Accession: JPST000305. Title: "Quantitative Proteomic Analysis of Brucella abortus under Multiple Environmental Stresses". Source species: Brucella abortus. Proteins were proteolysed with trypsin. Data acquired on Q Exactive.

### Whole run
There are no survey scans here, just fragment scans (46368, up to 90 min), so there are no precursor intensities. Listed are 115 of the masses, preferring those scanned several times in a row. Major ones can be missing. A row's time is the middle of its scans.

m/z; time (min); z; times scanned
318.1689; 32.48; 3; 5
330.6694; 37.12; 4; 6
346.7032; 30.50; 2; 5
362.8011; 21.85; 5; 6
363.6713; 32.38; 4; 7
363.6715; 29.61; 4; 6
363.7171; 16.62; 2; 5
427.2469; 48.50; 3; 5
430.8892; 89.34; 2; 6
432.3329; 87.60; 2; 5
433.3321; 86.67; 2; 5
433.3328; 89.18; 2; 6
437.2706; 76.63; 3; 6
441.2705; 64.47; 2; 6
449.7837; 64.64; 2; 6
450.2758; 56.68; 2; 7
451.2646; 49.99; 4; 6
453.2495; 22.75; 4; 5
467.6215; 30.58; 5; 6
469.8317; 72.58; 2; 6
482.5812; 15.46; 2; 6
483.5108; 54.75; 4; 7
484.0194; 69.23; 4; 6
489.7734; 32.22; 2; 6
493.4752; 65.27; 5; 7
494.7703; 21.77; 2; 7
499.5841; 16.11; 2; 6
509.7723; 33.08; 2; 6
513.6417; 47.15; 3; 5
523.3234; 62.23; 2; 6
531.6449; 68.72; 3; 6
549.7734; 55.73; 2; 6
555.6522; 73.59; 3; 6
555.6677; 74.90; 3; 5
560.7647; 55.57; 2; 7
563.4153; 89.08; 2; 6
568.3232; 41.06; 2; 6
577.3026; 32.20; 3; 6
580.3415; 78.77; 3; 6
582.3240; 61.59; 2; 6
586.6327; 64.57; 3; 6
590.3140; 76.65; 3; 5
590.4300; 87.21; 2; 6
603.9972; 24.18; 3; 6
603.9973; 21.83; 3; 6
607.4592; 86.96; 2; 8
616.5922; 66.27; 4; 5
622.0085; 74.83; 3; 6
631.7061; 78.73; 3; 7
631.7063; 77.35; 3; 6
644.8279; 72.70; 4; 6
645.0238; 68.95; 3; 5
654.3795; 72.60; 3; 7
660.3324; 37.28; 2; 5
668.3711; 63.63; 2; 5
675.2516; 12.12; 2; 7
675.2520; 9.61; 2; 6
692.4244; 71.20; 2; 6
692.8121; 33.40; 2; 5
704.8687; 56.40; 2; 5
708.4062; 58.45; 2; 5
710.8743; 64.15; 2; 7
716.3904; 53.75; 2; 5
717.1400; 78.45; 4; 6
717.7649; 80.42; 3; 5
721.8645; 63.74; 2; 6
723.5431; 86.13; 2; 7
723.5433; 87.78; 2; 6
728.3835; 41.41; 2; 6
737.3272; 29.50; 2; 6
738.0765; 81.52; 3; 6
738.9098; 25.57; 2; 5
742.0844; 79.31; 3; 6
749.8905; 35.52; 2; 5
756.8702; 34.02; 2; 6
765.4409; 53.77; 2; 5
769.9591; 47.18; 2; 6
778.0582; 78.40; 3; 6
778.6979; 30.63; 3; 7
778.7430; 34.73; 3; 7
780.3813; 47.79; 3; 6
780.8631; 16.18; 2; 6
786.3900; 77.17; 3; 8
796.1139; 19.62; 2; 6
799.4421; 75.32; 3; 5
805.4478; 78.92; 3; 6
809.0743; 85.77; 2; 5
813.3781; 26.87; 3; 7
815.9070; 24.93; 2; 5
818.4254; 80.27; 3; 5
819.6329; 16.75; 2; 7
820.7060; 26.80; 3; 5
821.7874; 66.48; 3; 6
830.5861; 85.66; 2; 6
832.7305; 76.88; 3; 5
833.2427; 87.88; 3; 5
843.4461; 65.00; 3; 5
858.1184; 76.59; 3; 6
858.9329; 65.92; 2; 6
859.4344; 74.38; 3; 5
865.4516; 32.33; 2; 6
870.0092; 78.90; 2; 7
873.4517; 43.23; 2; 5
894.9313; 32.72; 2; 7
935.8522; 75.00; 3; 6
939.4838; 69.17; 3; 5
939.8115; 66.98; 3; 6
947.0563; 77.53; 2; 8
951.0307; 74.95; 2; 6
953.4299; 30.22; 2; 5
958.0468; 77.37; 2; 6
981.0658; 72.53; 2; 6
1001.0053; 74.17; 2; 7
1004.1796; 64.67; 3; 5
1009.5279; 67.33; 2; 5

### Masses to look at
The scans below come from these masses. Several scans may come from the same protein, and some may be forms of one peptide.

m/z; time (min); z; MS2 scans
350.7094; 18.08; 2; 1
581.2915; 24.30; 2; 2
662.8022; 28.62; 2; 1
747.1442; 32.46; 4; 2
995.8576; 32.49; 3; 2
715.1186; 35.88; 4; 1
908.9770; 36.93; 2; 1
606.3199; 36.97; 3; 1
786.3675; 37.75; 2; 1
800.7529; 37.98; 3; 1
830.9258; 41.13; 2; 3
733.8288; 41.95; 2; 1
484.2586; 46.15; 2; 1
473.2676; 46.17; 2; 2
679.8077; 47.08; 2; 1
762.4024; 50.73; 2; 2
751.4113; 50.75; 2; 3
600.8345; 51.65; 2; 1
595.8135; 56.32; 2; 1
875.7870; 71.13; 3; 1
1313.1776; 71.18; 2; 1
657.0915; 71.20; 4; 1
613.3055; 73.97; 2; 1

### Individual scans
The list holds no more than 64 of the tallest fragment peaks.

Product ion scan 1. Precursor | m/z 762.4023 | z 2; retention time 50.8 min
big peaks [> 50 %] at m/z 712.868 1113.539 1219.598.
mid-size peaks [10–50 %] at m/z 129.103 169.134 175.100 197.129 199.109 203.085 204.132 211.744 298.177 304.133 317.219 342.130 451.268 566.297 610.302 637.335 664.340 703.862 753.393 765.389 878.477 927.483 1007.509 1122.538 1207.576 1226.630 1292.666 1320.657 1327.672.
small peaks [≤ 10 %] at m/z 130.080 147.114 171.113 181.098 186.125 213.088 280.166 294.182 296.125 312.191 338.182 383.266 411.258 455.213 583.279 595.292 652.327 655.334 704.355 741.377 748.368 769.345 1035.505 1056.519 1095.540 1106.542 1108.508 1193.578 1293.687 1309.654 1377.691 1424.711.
Labelled peaks: y1 +K = 147.114, y2 +G = 204.132, y3 +I = 317.219, y7 = 741.377, y9 +SV = 927.483, y10 +E = 1056.519, y11 +G = 1113.539, y12 +L = 1226.630, y13 +T = 1327.672, y13²⁺ = 664.340, y14 +P = 1424.711, y14²⁺ = 712.868, b2 +VP = 197.129, b3 +T = 298.177, b4 +L = 411.258, b10 = 1035.505, b11 +A = 1106.542, b12 +T = 1207.576, b13 +I = 1320.657, b14 +G = 1377.691, y1-H2O = 129.103, y2-H2O = 186.125, y11-H2O = 1095.540, y13-H2O = 1309.654, y13-H2O²⁺ = 655.334, y14-H2O²⁺ = 703.862, y14-NH3²⁺ = 704.355, b3-H2O = 280.166, a2 = 169.134, a4 = 383.266, a10 = 1007.509, a13 = 1292.666, precursor-H2O²⁺ = 753.393, LG internal = 171.113, PT-H2O internal = 181.098, PT internal = 199.109, PTL-H2O internal = 294.182, PTL internal = 312.191
Call: VPTLGESVTEATIGK with a sodium ion in place of a proton (+21.982 Da); the site is not settled (prob. 90%)

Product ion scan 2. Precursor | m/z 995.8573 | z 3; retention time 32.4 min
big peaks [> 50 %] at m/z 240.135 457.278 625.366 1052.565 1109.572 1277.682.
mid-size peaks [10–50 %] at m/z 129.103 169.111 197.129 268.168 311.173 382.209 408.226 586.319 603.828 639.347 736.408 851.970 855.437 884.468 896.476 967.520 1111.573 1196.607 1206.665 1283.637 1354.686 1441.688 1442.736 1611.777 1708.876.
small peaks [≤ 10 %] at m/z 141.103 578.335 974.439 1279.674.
Labelled peaks: y5 = 457.278, y7 +PA = 625.366, y9 +MQ = 884.468, y11 +PA = 1052.565, y12 +G = 1109.572, y13 +S = 1196.607, y14 +S = 1283.637, y15 +A = 1354.686, y16 +S = 1441.688, y19 +PVA = 1708.876, b5 = 586.319, b9 = 896.476, b10 +A = 967.520, b13 +PAA = 1206.665, b13²⁺ = 603.828, b14 +A = 1277.682, b14²⁺ = 639.347, b19²⁺ = 851.970, y1-H2O = 129.103, b2-H2O = 240.135, b7-H2O = 736.408, PV internal = 197.129, APV internal = 268.168, PAAA internal = 311.173, PAAAA internal = 382.209, PAAAP internal = 408.226
Call: KEEAKPAAAAPAAAPVASASSGPAMQPAPAAAK (prob. 90%)

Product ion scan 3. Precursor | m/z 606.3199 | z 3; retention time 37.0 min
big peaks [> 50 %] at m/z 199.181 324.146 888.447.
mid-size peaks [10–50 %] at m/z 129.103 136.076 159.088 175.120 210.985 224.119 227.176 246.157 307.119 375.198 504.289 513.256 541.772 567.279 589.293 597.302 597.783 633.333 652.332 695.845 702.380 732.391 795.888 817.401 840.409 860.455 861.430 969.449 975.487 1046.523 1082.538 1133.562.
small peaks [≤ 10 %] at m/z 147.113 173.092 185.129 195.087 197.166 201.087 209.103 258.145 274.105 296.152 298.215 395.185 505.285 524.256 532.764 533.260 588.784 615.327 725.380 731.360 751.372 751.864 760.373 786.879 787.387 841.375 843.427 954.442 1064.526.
Labelled peaks: y1 +R = 175.120, y5 = 504.289, y6 +E = 633.333, y7 +V = 732.391, y8 +Q = 860.455, y9 +D = 975.487, y10 +A = 1046.523, y11 +S = 1133.562, y11²⁺ = 567.279, y13²⁺ +GL = 652.332, y14²⁺ +S = 695.845, y15²⁺ +E = 760.373, y16²⁺ +A = 795.888, b2 +LL = 227.176, b3 +A = 298.215, y6-H2O = 615.327, y8-NH3 = 843.427, y15-H2O²⁺ = 751.372, y15-NH3²⁺ = 751.864, y16-H2O²⁺ = 786.879, y16-NH3²⁺ = 787.387, a2 = 199.181, AE-CO internal = 173.092, LA internal = 185.129, AE internal = 201.087, SGL internal = 258.145, ESG internal = 274.105
Call: LLAESGLSADQVEGSGKR (prob. 99%)
Likely interfering peptide: WHADIVDEAR, charge 2, m/z 606.30; its peaks: y2 = 246.157, b2 = 324.146, y3 = 375.198, b3 = 395.185, y5 = 589.293, y6 = 702.380, y7 = 817.401, y8 = 888.447

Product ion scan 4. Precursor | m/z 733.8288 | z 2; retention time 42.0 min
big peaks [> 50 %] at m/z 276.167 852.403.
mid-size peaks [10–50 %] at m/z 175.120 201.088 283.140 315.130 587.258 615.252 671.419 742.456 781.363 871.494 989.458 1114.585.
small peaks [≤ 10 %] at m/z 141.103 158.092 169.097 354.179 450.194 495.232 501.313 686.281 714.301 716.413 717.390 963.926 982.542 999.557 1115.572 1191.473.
Labelled peaks: y1 +R = 175.120, y2 +T = 276.167, y6 = 781.363, y7 +A = 852.403, y8 +H = 989.458, y8²⁺ = 495.232, b2 +AE = 201.088, b3 +N = 315.130, b5 +YH = 615.252, b6 +A = 686.281, b10 = 1191.473, y1-NH3 = 158.092, a5 = 587.258
Call: AENYHAGWFDTR (prob. 99%)

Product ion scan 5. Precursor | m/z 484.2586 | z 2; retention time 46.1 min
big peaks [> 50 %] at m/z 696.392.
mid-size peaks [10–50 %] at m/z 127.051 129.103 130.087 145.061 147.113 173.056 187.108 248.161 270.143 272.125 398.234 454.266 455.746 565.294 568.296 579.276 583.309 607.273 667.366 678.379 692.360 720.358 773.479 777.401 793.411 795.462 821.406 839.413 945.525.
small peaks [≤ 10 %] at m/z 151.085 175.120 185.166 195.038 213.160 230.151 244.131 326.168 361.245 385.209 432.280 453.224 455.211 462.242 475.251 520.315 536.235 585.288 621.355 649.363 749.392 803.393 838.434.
Labelled peaks: y1 +K = 147.113, y2 +T = 248.161, y3 +I = 361.245, y4 +A = 432.280, y5 +E(+21.98) = 583.309, y6 +L = 696.392, y7 +V = 795.462, y7²⁺ = 398.234, y8²⁺ +D = 455.746, b2 +GD = 173.056, b3 +V = 272.125, b4 +L = 385.209, b5 +E(+21.98) = 536.235, b6 +A = 607.273, b7 +I = 720.358, b8 +T = 821.406, y1-H2O = 129.103, y1-NH3 = 130.087, y2-H2O = 230.151, y5-H2O = 565.294, y6-H2O = 678.379, b8-H2O = 803.393, a2 = 145.061, a3 = 244.131, a6 = 579.276, a7 = 692.360, a8 = 793.411, precursor-H2O²⁺ = 475.251, VL-CO internal = 185.166, VL internal = 213.160
Call: GDVLEAITK and a sodium ion in place of a proton (+21.982 Da), position not fixed by the fragments (prob. 90%)

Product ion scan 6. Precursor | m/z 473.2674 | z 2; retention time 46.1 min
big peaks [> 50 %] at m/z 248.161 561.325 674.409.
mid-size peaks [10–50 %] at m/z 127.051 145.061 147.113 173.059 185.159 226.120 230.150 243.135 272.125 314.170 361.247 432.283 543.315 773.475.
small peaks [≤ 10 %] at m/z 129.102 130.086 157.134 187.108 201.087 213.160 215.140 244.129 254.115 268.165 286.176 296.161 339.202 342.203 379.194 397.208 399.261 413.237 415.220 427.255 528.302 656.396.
Against scan 5, the neutral mass is about 21.98 Da lighter. Shared peaks include that scan's b2, b3, y1, y2, y3 and y4. Moved by the same mass: that scan's y5 to 561.325, y6 to 674.409, y7 to 773.475.
Labelled peaks: y1 +K = 147.113, y2 +T = 248.161, y3 +I = 361.247, y4 +A = 432.283, y5 +E = 561.325, y6 +L = 674.409, y7 +V = 773.475, b2 +GD = 173.059, b3 +V = 272.125, y1-H2O = 129.102, y1-NH3 = 130.086, y2-H2O = 230.150, y5-H2O = 543.315, y6-H2O = 656.396, b3-H2O = 254.115, a2 = 145.061, a3 = 244.129, EA internal = 201.087, VL internal = 213.160, IT internal = 215.140, LE internal = 243.135, AIT-H2O internal = 268.165, AIT internal = 286.176, LEA-H2O internal = 296.161, LEA internal = 314.170, VLE internal = 342.203, VLEA internal = 413.237, EAIT internal = 415.220, LEAI internal = 427.255
Call: GDVLEAITK (prob. 99%)

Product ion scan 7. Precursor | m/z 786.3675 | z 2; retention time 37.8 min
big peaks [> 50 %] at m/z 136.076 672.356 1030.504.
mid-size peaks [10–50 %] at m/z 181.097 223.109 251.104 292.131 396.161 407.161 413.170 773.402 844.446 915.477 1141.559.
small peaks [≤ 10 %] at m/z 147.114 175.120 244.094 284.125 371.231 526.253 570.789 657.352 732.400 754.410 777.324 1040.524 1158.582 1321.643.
Labelled peaks: y1 +K = 147.114, y6 = 672.356, y7 +T = 773.402, y8 +A = 844.446, y9 +A = 915.477, y10 +D = 1030.504, y11 +Q = 1158.582, y12 +Y = 1321.643, b2 +YS = 251.104, y3-H2O = 371.231, y11-NH3 = 1141.559, y11-H2O²⁺ = 570.789, b3-H2O = 396.161, a2 = 223.109, QD internal = 244.094, PGE internal = 284.125, YQ internal = 292.131, YQD internal = 407.161, PGEE internal = 413.170, PGEEI internal = 526.253, immonium Y = 136.076
Call: YSYQDAATPGEEIK (prob. 99%)

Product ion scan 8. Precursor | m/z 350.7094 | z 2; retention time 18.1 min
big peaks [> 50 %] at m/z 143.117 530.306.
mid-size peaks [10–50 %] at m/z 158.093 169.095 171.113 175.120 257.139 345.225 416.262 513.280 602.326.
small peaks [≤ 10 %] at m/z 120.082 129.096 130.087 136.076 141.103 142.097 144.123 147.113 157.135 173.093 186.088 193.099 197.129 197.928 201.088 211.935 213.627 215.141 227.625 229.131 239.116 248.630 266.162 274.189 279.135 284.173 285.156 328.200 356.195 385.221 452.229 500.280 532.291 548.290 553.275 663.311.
Labelled peaks: y1 +R = 175.120, y2 +V = 274.189, y3 +A = 345.225, y4 +A = 416.262, y5 +N = 530.306, b2 +GI = 171.113, b3 +N = 285.156, b4 +A = 356.195, y1-NH3 = 158.093, y3-NH3 = 328.200, y5-NH3 = 513.280, y5-NH3²⁺ = 257.139, a2 = 143.117, NA internal = 186.088
Call: GINAAVR (prob. 99%)

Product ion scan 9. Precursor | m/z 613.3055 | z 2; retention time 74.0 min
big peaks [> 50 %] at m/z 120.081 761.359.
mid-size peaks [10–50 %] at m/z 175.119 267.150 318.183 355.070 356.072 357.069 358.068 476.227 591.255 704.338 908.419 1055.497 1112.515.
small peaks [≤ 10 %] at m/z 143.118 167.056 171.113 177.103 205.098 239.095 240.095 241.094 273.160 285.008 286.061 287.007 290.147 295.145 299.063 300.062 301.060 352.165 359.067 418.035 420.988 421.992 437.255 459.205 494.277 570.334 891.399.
Labelled peaks: y1 +R = 175.119, y2 +D = 290.147, y3 +W = 476.227, y4 +D = 591.255, y5 +L = 704.338, y6 +G = 761.359, y7 +F = 908.419, y8 +F = 1055.497, y9 +G = 1112.515, b2 +LG = 171.113, b3 +F = 318.183, y7-NH3 = 891.399, a2 = 143.118, GF-CO internal = 177.103, GF internal = 205.098, FF-CO internal = 267.150, FF internal = 295.145, GFF internal = 352.165, immonium F = 120.081
Call: LGFFGLDWDR (prob. 99%)

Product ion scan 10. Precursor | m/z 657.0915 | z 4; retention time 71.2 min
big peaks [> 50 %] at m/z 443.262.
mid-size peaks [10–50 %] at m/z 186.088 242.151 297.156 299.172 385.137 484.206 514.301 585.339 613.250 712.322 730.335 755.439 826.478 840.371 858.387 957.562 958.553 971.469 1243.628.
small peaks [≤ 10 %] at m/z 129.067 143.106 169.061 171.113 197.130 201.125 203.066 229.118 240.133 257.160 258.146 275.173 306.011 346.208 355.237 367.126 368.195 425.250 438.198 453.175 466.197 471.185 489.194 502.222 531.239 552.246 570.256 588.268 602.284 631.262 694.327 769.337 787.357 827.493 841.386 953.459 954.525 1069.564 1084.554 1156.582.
Labelled peaks: y2 +QK = 275.173, y3 +A = 346.208, y4 +P = 443.262, y5 +A = 514.301, y6 +A = 585.339, y8 +VA = 755.439, y9 +A = 826.478, y11 +GA = 954.525, y12 +D = 1069.564, y13 +S = 1156.582, y14 +S = 1243.628, b5 = 502.222, b6 +E = 631.262, b7 +V = 730.335, b8 +G = 787.357, b9 +A = 858.387, b10 +L = 971.469, b11 +L = 1084.554, y2-H2O = 257.160, y2-NH3 = 258.146, y4-H2O = 425.250, b2-H2O = 169.061, b4-H2O = 385.137, b5-H2O = 484.206, b6-H2O = 613.250, b7-H2O = 712.322, b8-H2O = 769.337, b9-H2O = 840.371, b10-H2O = 953.459, GA internal = 129.067, LG internal = 171.113, GQ internal = 186.088, TV internal = 201.125, SD internal = 203.066, VE internal = 229.118, AAP internal = 240.133, QI internal = 242.151, PAQ internal = 297.156, LGQ internal = 299.172, GALL internal = 355.237, APAQ internal = 368.195
Call: EGDTVEVGALLGQISSDGAAVAAAPAQK (prob. 99%)

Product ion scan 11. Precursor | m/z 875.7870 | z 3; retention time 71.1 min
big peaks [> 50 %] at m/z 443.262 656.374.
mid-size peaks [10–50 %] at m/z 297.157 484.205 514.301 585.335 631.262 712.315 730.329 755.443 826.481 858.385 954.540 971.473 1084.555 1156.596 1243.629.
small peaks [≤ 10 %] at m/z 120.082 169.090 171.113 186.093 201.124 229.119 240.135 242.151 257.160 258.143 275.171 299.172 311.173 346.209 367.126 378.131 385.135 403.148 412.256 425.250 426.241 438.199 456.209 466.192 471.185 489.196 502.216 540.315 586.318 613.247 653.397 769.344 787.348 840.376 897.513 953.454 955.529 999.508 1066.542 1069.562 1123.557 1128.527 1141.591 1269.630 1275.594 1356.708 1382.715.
The same neutral mass as scan 10, at another charge and at about the same time. Recurring here: scan 10's y5, y6, y8, y9, y11, y12, y13 and y14.
Labelled peaks: y2 +QK = 275.171, y3 +A = 346.209, y4 +P = 443.262, y5 +A = 514.301, y6 +A = 585.335, y7 +A = 656.374, y8 +V = 755.443, y9 +A = 826.481, y10 +A = 897.513, y11 +G = 954.540, y12 +D = 1069.562, y13 +S = 1156.596, y14 +S = 1243.629, y15 +I = 1356.708, b4 = 403.148, b5 +V = 502.216, b6 +E = 631.262, b7 +V = 730.329, b8 +G = 787.348, b9 +A = 858.385, b10 +L = 971.473, b11 +L = 1084.555, b12 +G = 1141.591, b13 +Q = 1269.630, b14 +I = 1382.715, y2-H2O = 257.160, y2-NH3 = 258.143, y4-H2O = 425.250, y4-NH3 = 426.241, b4-H2O = 385.135, b5-H2O = 484.205, b6-H2O = 613.247, b7-H2O = 712.315, b8-H2O = 769.344, b9-H2O = 840.376, b10-H2O = 953.454, b11-H2O = 1066.542, b12-H2O = 1123.557, LG internal = 171.113, TV internal = 201.124, VE internal = 229.119, AAP internal = 240.135, QI internal = 242.151, PAQ internal = 297.157, LGQ internal = 299.172, AAAP internal = 311.173, LLGQ internal = 412.256
Call: EGDTVEVGALLGQISSDGAAVAAAPAQK (prob. 99%)

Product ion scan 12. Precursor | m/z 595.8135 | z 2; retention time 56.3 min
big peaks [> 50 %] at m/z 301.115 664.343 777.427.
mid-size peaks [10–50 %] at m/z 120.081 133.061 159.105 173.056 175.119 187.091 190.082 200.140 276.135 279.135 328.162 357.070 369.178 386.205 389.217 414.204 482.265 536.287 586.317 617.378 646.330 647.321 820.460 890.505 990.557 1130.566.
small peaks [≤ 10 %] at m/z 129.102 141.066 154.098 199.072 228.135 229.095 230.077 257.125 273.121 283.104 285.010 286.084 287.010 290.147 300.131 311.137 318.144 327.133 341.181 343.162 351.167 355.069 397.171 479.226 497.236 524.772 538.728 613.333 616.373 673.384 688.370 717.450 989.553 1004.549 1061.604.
Labelled peaks: y1 +R = 175.119, y2 +D = 290.147, y3 +V = 389.217, y4 +F = 536.287, y5 +Q = 664.343, y6 +I = 777.427, y7 +L = 890.505, y8 +N = 1004.549, b3 +ADN = 301.115, b4 +L = 414.204, y5-H2O = 646.330, y5-NH3 = 647.321, b3-H2O = 283.104, b4-NH3 = 397.171, a3 = 273.121, a4 = 386.205, NL-CO internal = 200.140, NL internal = 228.135, DN internal = 230.077, QF internal = 276.135, DNL internal = 343.162, immonium F = 120.081
Call: ADNLIQFVDR (prob. 99%)

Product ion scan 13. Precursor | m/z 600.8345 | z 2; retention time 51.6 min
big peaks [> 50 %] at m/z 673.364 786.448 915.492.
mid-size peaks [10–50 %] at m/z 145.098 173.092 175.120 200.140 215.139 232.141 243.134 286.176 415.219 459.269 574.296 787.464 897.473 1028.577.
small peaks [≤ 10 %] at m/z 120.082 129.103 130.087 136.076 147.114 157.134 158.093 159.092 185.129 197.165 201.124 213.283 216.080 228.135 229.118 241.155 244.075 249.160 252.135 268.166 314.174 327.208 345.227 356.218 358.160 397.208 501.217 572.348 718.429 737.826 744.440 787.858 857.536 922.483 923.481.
Labelled peaks: y1 +R = 175.120, y2 +G = 232.141, y3 +I = 345.227, y4 +N = 459.269, y5 +D = 574.296, y6 +V = 673.364, y7 +L = 786.448, y8 +E = 915.492, y9 +I = 1028.577, b2 +TA = 173.092, b3 +I = 286.176, b4 +E = 415.219, y1-NH3 = 158.093, y8-H2O = 897.473, b3-H2O = 268.166, b4-H2O = 397.208, a2 = 145.098, AI-CO internal = 157.134, AI internal = 185.129, NI-CO internal = 200.140, IE-CO internal = 215.139, NI internal = 228.135, IE internal = 243.134, AIE internal = 314.174, IEL internal = 356.218
Call: TAIELVDNIGR (prob. 99%)

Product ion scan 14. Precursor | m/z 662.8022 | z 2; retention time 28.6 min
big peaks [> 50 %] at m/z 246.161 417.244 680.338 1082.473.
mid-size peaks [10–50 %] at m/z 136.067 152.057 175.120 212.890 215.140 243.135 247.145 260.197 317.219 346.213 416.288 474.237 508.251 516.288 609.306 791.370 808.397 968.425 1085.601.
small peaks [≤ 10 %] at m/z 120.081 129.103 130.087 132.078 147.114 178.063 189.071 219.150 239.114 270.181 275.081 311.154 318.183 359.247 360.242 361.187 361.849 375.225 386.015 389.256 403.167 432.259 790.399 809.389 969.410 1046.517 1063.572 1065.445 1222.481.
Labelled peaks: y1 +R = 175.120, y2 +A = 246.161, y3 +D = 361.187, y4 +F = 508.251, y5 +T = 609.306, y6 +A = 680.338, y7 +Q = 808.397, y8 +C(+57.02) = 968.425, y9 +N = 1082.473, b2 +LE = 243.135, y7-H2O = 790.399, y7-NH3 = 791.370, y9-NH3 = 1065.445, a2 = 215.140, NC(+57.02) internal = 275.081, immonium F = 120.081
Call: LENC(+57.02)QATFDAR (prob. 99%)

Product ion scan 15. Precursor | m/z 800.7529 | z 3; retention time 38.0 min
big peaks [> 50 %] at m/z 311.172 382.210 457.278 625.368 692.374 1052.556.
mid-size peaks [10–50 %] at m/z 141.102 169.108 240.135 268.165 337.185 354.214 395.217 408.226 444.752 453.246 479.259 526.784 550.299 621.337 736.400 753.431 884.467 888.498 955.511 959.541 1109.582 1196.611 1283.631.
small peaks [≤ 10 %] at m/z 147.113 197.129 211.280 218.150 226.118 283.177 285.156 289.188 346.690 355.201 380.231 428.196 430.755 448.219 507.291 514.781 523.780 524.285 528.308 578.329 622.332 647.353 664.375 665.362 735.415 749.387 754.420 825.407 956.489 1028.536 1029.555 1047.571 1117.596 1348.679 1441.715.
Relative to scan 2, the neutral mass is about 585.31 Da lighter. Shared peaks include that scan's y5, y7, y9, y11, y12, y13, y14 and y16. Shifted by that mass: that scan's b9 to 311.172 (b4 here), b10 to 382.210 (b5 here), b13 to 621.337 (b8 here), b14 to 692.374 (b9 here).
Labelled peaks: y1 +K = 147.113, y2 +A = 218.150, y3 +A = 289.188, y5 +PA = 457.278, y6 +A = 528.308, y7 +P = 625.368, y8 +Q = 753.431, y9 +M = 884.467, y10 +A = 955.511, y11 +P = 1052.556, y11²⁺ = 526.784, y12 +G = 1109.582, y13 +S = 1196.611, y14 +S = 1283.631, y16 +SA = 1441.715, b3 +PAA = 240.135, b4 +A = 311.172, b5 +A = 382.210, b6 +P = 479.259, b7 +A = 550.299, b8 +A = 621.337, b9 +A = 692.374, b11 +PV = 888.498, b12 +A = 959.541, b14 +SA = 1117.596, b17 +SSG = 1348.679, y8-NH3 = 736.400, a2 = 141.102, a4 = 283.177, a5 = 354.214, a9 = 664.375, PV internal = 197.129, QP internal = 226.118, APV internal = 268.165, AAAA internal = 285.156, PAPA internal = 337.185, PVAS internal = 355.201, PAAAP internal = 408.226, PAMQ internal = 428.196, PAAAPV internal = 507.291
Call: PAAAAPAAAPVASASSGPAMQPAPAAAK (prob. 99%)

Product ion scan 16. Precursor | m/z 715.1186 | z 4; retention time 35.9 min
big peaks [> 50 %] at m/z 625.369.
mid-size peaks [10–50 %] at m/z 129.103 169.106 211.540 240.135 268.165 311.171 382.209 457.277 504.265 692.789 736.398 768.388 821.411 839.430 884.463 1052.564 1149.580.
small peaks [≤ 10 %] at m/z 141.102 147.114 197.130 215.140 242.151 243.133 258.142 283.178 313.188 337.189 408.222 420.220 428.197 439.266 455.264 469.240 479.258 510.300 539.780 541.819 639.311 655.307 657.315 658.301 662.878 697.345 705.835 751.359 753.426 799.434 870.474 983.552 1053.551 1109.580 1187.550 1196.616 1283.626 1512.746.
Compared with scan 2, the neutral mass is about 128.10 Da lighter. Recurring here: scan 2's y5, y7, y9, y11, y12, y13 and y14. Shifted by that mass, divided by the ion's charge: scan 2's b9 to 768.388 (b8 here), b10 to 839.430 (b9 here), b13²⁺ to 539.780 (b12²⁺ here), b14 to 1149.580 (b13 here).
Labelled peaks: y1 +K = 147.114, y5 = 457.277, y7 +PA = 625.369, y7²⁺ = 313.188, y8 +Q = 753.426, y9 +M = 884.463, y11 +PA = 1052.564, y12 +G = 1109.580, y13 +S = 1196.616, y14 +S = 1283.626, y17 +ASA = 1512.746, b7 = 697.345, b8 +A = 768.388, b9 +A = 839.430, b9²⁺ = 420.220, b11²⁺ +PA = 504.265, b12²⁺ +A = 539.780, b13 +A = 1149.580, y1-H2O = 129.103, y8-NH3 = 736.398, b8-NH3 = 751.359, b9-H2O = 821.411, PV internal = 197.130, PAA internal = 240.135, APV internal = 268.165, PAAA internal = 311.171, PAPA internal = 337.189, PAAAA internal = 382.209, PAAAP internal = 408.222, PAMQ internal = 428.197, PAAAAP internal = 479.258
Call: EEAKPAAAAPAAAPVASASSGPAMQPAPAAAK (prob. 99%)

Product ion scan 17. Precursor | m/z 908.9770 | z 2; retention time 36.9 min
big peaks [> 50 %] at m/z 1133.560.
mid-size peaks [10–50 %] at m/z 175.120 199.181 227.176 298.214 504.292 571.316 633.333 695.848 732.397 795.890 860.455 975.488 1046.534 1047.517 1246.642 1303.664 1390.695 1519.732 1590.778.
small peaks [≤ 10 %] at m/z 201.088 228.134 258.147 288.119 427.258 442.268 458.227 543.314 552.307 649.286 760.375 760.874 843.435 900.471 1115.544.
The same neutral mass as scan 3, in a different charge state and at about the same time. The peaks in common include that scan's y7, y8, y9, y10, y11, y14²⁺, y15²⁺ and y16²⁺.
Labelled peaks: y1 +R = 175.120, y5 = 504.292, y6 +E = 633.333, y7 +V = 732.397, y8 +Q = 860.455, y9 +D = 975.488, y10 +A = 1046.534, y11 +S = 1133.560, y12 +L = 1246.642, y13 +G = 1303.664, y14 +S = 1390.695, y14²⁺ = 695.848, y15 +E = 1519.732, y15²⁺ = 760.375, y16 +A = 1590.778, y16²⁺ = 795.890, b2 +LL = 227.176, b3 +A = 298.214, b4 +E = 427.258, b6 +SG = 571.316, y8-NH3 = 843.435, y11-H2O = 1115.544, a2 = 199.181, a6 = 543.314, precursor-NH3²⁺ = 900.471, AE internal = 201.088, QV internal = 228.134, SGL internal = 258.147, AES internal = 288.119, y15²⁺ iso1 = 760.874
Call: LLAESGLSADQVEGSGKR (prob. 99%)

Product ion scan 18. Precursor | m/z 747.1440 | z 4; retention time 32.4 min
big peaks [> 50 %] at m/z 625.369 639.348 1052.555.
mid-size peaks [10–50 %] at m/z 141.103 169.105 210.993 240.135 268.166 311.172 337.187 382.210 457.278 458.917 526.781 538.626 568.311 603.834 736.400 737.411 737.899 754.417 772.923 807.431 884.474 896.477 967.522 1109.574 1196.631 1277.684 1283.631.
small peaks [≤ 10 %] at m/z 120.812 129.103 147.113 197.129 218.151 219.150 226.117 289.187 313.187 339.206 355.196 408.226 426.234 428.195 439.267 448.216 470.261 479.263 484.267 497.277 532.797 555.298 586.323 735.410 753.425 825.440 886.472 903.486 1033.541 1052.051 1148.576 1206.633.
Same neutral mass as scan 2, at another charge and at about the same time. The peaks in common include that scan's b14²⁺, y5, y7, y9, y11, y12, y13 and y14.
Labelled peaks: y1 +K = 147.113, y2 +A = 218.151, y3 +A = 289.187, y5 +PA = 457.278, y7 +PA = 625.369, y7²⁺ = 313.187, y8 +Q = 753.425, y9 +M = 884.474, y11 +PA = 1052.555, y11²⁺ = 526.781, y12 +G = 1109.574, y12²⁺ = 555.298, y13 +S = 1196.631, y14 +S = 1283.631, b5 = 586.323, b7 +PA = 754.417, b8 +A = 825.440, b9 +A = 896.477, b10 +A = 967.522, b10²⁺ = 484.267, b11²⁺ +P = 532.797, b12²⁺ +A = 568.311, b13 +A = 1206.633, b13²⁺ = 603.834, b14 +A = 1277.684, b14²⁺ = 639.348, b15³⁺ +P = 458.917, b16²⁺ +V = 737.411, b17²⁺ +A = 772.923, y1-H2O = 129.103, b2-H2O = 240.135, b7-H2O = 736.400, b8-H2O = 807.431, b20-H2O²⁺ = 886.472, PV internal = 197.129, QP internal = 226.117, APV internal = 268.166, PAAA internal = 311.172, PAPA internal = 337.187, AAPV internal = 339.206, PVAS internal = 355.196, PAAAA internal = 382.210, PAAAP internal = 408.226, EAKP internal = 426.234, PAMQ internal = 428.195, PAAAAP internal = 479.263
Call: KEEAKPAAAAPAAAPVASASSGPAMQPAPAAAK (prob. 99%)

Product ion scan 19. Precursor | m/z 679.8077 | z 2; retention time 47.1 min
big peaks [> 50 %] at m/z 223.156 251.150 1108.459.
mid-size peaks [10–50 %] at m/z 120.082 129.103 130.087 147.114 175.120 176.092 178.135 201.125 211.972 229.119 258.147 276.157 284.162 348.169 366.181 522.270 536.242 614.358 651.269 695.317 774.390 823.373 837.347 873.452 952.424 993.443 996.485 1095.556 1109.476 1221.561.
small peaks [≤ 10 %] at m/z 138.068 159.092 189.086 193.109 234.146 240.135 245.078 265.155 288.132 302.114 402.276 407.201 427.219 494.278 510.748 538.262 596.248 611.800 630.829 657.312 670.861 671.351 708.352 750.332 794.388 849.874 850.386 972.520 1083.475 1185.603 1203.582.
Labelled peaks: y1 +K = 147.114, y2 +E = 276.157, y3 +M = 407.201, y4 +E = 536.242, y5 +D = 651.269, y6 +W = 837.347, y8 +GV = 993.443, y9 +D = 1108.459, y10 +L = 1221.561, b2 +HL = 251.150, b3 +D = 366.181, b5 +GV = 522.270, b6 +W = 708.352, b7 +D = 823.373, b8 +E = 952.424, b9 +M = 1083.475, y1-H2O = 129.103, y1-NH3 = 130.087, y2-H2O = 258.147, b3-H2O = 348.169, a2 = 223.156, a5 = 494.278, DE internal = 245.078, WD internal = 302.114, immonium W = 159.092
Call: HLDGVWDEMEK (prob. 99%)
Likely interfering peptide: DIGTVVC(+57.02)PDAAIK, charge 2, m/z 679.85; its peaks: b2 = 229.119, y4 = 402.276, y6 = 614.358, y7 = 774.390, y8 = 873.452, y9 = 972.520

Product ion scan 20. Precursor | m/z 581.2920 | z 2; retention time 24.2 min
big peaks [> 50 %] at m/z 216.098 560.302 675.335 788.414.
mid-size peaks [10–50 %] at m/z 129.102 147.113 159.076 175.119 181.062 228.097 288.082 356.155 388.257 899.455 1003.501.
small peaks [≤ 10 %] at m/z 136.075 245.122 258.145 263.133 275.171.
Labelled peaks: y1 +K = 147.113, y2 +Q = 275.171, y3 +L = 388.257, y5 +GD = 560.302, y6 +D = 675.335, y7 +I = 788.414, y9 +SQ = 1003.501, b2 +GT = 159.076, y1-H2O = 129.102, y2-NH3 = 258.145, y8-NH3 = 899.455, b3-H2O = 228.097, b4-H2O = 356.155, SQ internal = 216.098, DGD internal = 288.082
Call: GTSQIDGDLQK (prob. 99%)

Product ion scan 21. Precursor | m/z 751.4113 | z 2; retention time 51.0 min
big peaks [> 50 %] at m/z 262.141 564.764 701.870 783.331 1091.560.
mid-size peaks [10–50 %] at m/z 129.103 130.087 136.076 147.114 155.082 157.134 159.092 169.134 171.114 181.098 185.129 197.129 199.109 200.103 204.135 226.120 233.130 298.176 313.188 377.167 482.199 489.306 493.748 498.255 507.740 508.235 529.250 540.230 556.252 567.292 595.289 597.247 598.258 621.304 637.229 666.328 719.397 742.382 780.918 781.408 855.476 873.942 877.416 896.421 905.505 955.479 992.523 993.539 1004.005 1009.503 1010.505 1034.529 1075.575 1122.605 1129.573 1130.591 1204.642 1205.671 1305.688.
Relative to scan 1, this peptide measures about 21.98 Da lighter. The peaks in common include that scan's b2, b3, y1 and y2. Moved by the same mass: scan 1's y7 to 719.397, y9 to 905.505, y10 to 1034.529, y11 to 1091.560, y12 to 1204.642.
Labelled peaks: y1 +K = 147.114, y2 +G = 204.135, y5 +ATI = 489.306, y7 +TE = 719.397, y9 +SV = 905.505, y10 +E = 1034.529, y11 +G = 1091.560, y12 +L = 1204.642, y13 +T = 1305.688, y14²⁺ +P = 701.870, b2 +VP = 197.129, b3 +T = 298.176, y1-H2O = 129.103, y1-NH3 = 130.087, a2 = 169.134, PTLGE internal = 498.255
Call: VPTLGESVTEATIGK (prob. 99%)
Likely interfering peptide: LASADHAPNHNLLIWGYDDK, charge 3, m/z 750.70; its peaks: b2 = 185.129, y2 = 262.141, y3 = 377.167, y4 = 540.230, b6 = 595.289, y6 = 783.331, b9 = 877.416, y7 = 896.421, y8 = 1009.503

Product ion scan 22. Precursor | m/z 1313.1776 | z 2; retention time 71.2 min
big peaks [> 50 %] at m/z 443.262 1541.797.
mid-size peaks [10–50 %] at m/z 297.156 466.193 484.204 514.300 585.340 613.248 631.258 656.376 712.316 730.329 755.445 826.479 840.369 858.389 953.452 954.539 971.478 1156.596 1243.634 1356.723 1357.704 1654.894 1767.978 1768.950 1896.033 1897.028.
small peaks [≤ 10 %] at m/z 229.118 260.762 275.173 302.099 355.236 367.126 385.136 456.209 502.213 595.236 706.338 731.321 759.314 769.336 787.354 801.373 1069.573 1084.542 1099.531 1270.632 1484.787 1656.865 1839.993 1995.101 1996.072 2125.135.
Same neutral mass as scan 11, at another charge and at about the same time. Recurring here: that scan's y7, y8, y9, y11, y12, y13, y14 and y15.
Labelled peaks: y2 +QK = 275.173, y4 +PA = 443.262, y5 +A = 514.300, y6 +A = 585.340, y7 +A = 656.376, y8 +V = 755.445, y9 +A = 826.479, y11 +GA = 954.539, y12 +D = 1069.573, y13 +S = 1156.596, y14 +S = 1243.634, y15 +I = 1356.723, y16 +Q = 1484.787, y17 +G = 1541.797, y18 +L = 1654.894, y19 +L = 1767.978, y21 +GA = 1896.033, y22 +V = 1995.101, b3 +EGD = 302.099, b5 +TV = 502.213, b6 +E = 631.258, b7 +V = 730.329, b8 +G = 787.354, b9 +A = 858.389, b10 +L = 971.478, b11 +L = 1084.542, b4-H2O = 385.136, b5-H2O = 484.204, b6-H2O = 613.248, b7-H2O = 712.316, b8-H2O = 769.336, b9-H2O = 840.369, b10-H2O = 953.452, VE internal = 229.118, PAQ internal = 297.156, GALL internal = 355.236, y21 iso1 = 1897.028
Call: EGDTVEVGALLGQISSDGAAVAAAPAQK (prob. 99%)

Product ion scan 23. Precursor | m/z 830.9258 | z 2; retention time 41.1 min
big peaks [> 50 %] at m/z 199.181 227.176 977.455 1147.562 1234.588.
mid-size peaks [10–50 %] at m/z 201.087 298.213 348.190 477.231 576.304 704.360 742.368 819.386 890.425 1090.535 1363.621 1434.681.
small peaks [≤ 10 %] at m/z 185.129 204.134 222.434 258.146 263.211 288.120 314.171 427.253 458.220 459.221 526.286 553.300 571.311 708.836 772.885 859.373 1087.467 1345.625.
Compared with scan 3, the neutral mass is about 156.10 Da lighter. Recurring here: that scan's b2 and b3. Shifted by that mass: that scan's y5 to 348.190 (y4 here), y6 to 477.231 (y5 here), y7 to 576.304 (y6 here), y8 to 704.360 (y7 here), y9 to 819.386 (y8 here).
Labelled peaks: y2 +GK = 204.134, y4 +GS = 348.190, y5 +E = 477.231, y6 +V = 576.304, y7 +Q = 704.360, y8 +D = 819.386, y9 +A = 890.425, y10 +S = 977.455, y11 +L = 1090.535, y12 +G = 1147.562, y13 +S = 1234.588, y14 +E = 1363.621, y15 +A = 1434.681, b2 +LL = 227.176, b3 +A = 298.213, b4 +E = 427.253, b6 +SG = 571.311, y5-H2O = 459.221, y14-H2O = 1345.625, y15-H2O²⁺ = 708.836, b6-H2O = 553.300, a2 = 199.181, LA internal = 185.129, AE internal = 201.087, SGL internal = 258.146, AES internal = 288.120, LAE internal = 314.171
Call: LLAESGLSADQVEGSGK (prob. 99%)

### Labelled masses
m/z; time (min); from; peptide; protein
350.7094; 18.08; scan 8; GINAAVR; DUF2333 domain-containing protein (Q57BU5)
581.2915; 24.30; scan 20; GTSQIDGDLQK; DUF2333 domain-containing protein (Q57BU5)
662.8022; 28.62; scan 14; LENC(+57.02)QATFDAR; DUF2333 domain-containing protein (Q57BU5)
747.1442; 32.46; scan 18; KEEAKPAAAAPAAAPVASASSGPAMQPAPAAAK; sucB
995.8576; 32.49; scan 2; KEEAKPAAAAPAAAPVASASSGPAMQPAPAAAK; sucB
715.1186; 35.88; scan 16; EEAKPAAAAPAAAPVASASSGPAMQPAPAAAK; sucB
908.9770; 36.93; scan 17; LLAESGLSADQVEGSGKR; sucB
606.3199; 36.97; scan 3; LLAESGLSADQVEGSGKR; sucB
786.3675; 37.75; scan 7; YSYQDAATPGEEIK; DUF2333 domain-containing protein (Q57BU5)
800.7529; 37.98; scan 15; PAAAAPAAAPVASASSGPAMQPAPAAAK; sucB
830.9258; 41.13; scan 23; LLAESGLSADQVEGSGK; sucB
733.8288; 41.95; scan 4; AENYHAGWFDTR; DUF2333 domain-containing protein (Q57BU5)
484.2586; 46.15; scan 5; GDVLEAITK with a sodium ion in place of a proton (+21.982 Da) (unlocalised); sucB
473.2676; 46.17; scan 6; GDVLEAITK; sucB
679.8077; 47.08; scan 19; HLDGVWDEMEK; DUF2333 domain-containing protein (Q57BU5)
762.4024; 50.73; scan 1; VPTLGESVTEATIGK, carrying a sodium ion in place of a proton (+21.982 Da) at an undetermined site; sucB
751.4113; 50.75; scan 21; VPTLGESVTEATIGK; sucB
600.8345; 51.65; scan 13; TAIELVDNIGR; DUF2333 domain-containing protein (Q57BU5)
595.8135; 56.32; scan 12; ADNLIQFVDR; DUF2333 domain-containing protein (Q57BU5)
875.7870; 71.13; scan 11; EGDTVEVGALLGQISSDGAAVAAAPAQK; sucB
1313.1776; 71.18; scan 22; EGDTVEVGALLGQISSDGAAVAAAPAQK; sucB
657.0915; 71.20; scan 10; EGDTVEVGALLGQISSDGAAVAAAPAQK; sucB
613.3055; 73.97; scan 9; LGFFGLDWDR; DUF2333 domain-containing protein (Q57BU5)

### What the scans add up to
- Scans 1, 2, 3, 5, 6, 10, 11, 15, 16, 17, 18, 21, 22 and 23: 8 peptides of Dihydrolipoyllysine-residue succinyltransferase component of 2-oxoglutarate dehydrogenase complex (sucB, Q57AX6). These scans cover residues 7-21, 63-141 and 147-155 of its 408 residues.
- Scans 4, 7, 8, 9, 12, 13, 14, 19 and 20: 9 peptides of DUF2333 domain-containing protein (BruAb1_1563, Q57BU5). These scans cover residues 79-92, 161-170, 183-189, 191-201, 204-214, 257-277, 293-304 and 338-348 of its 398 residues.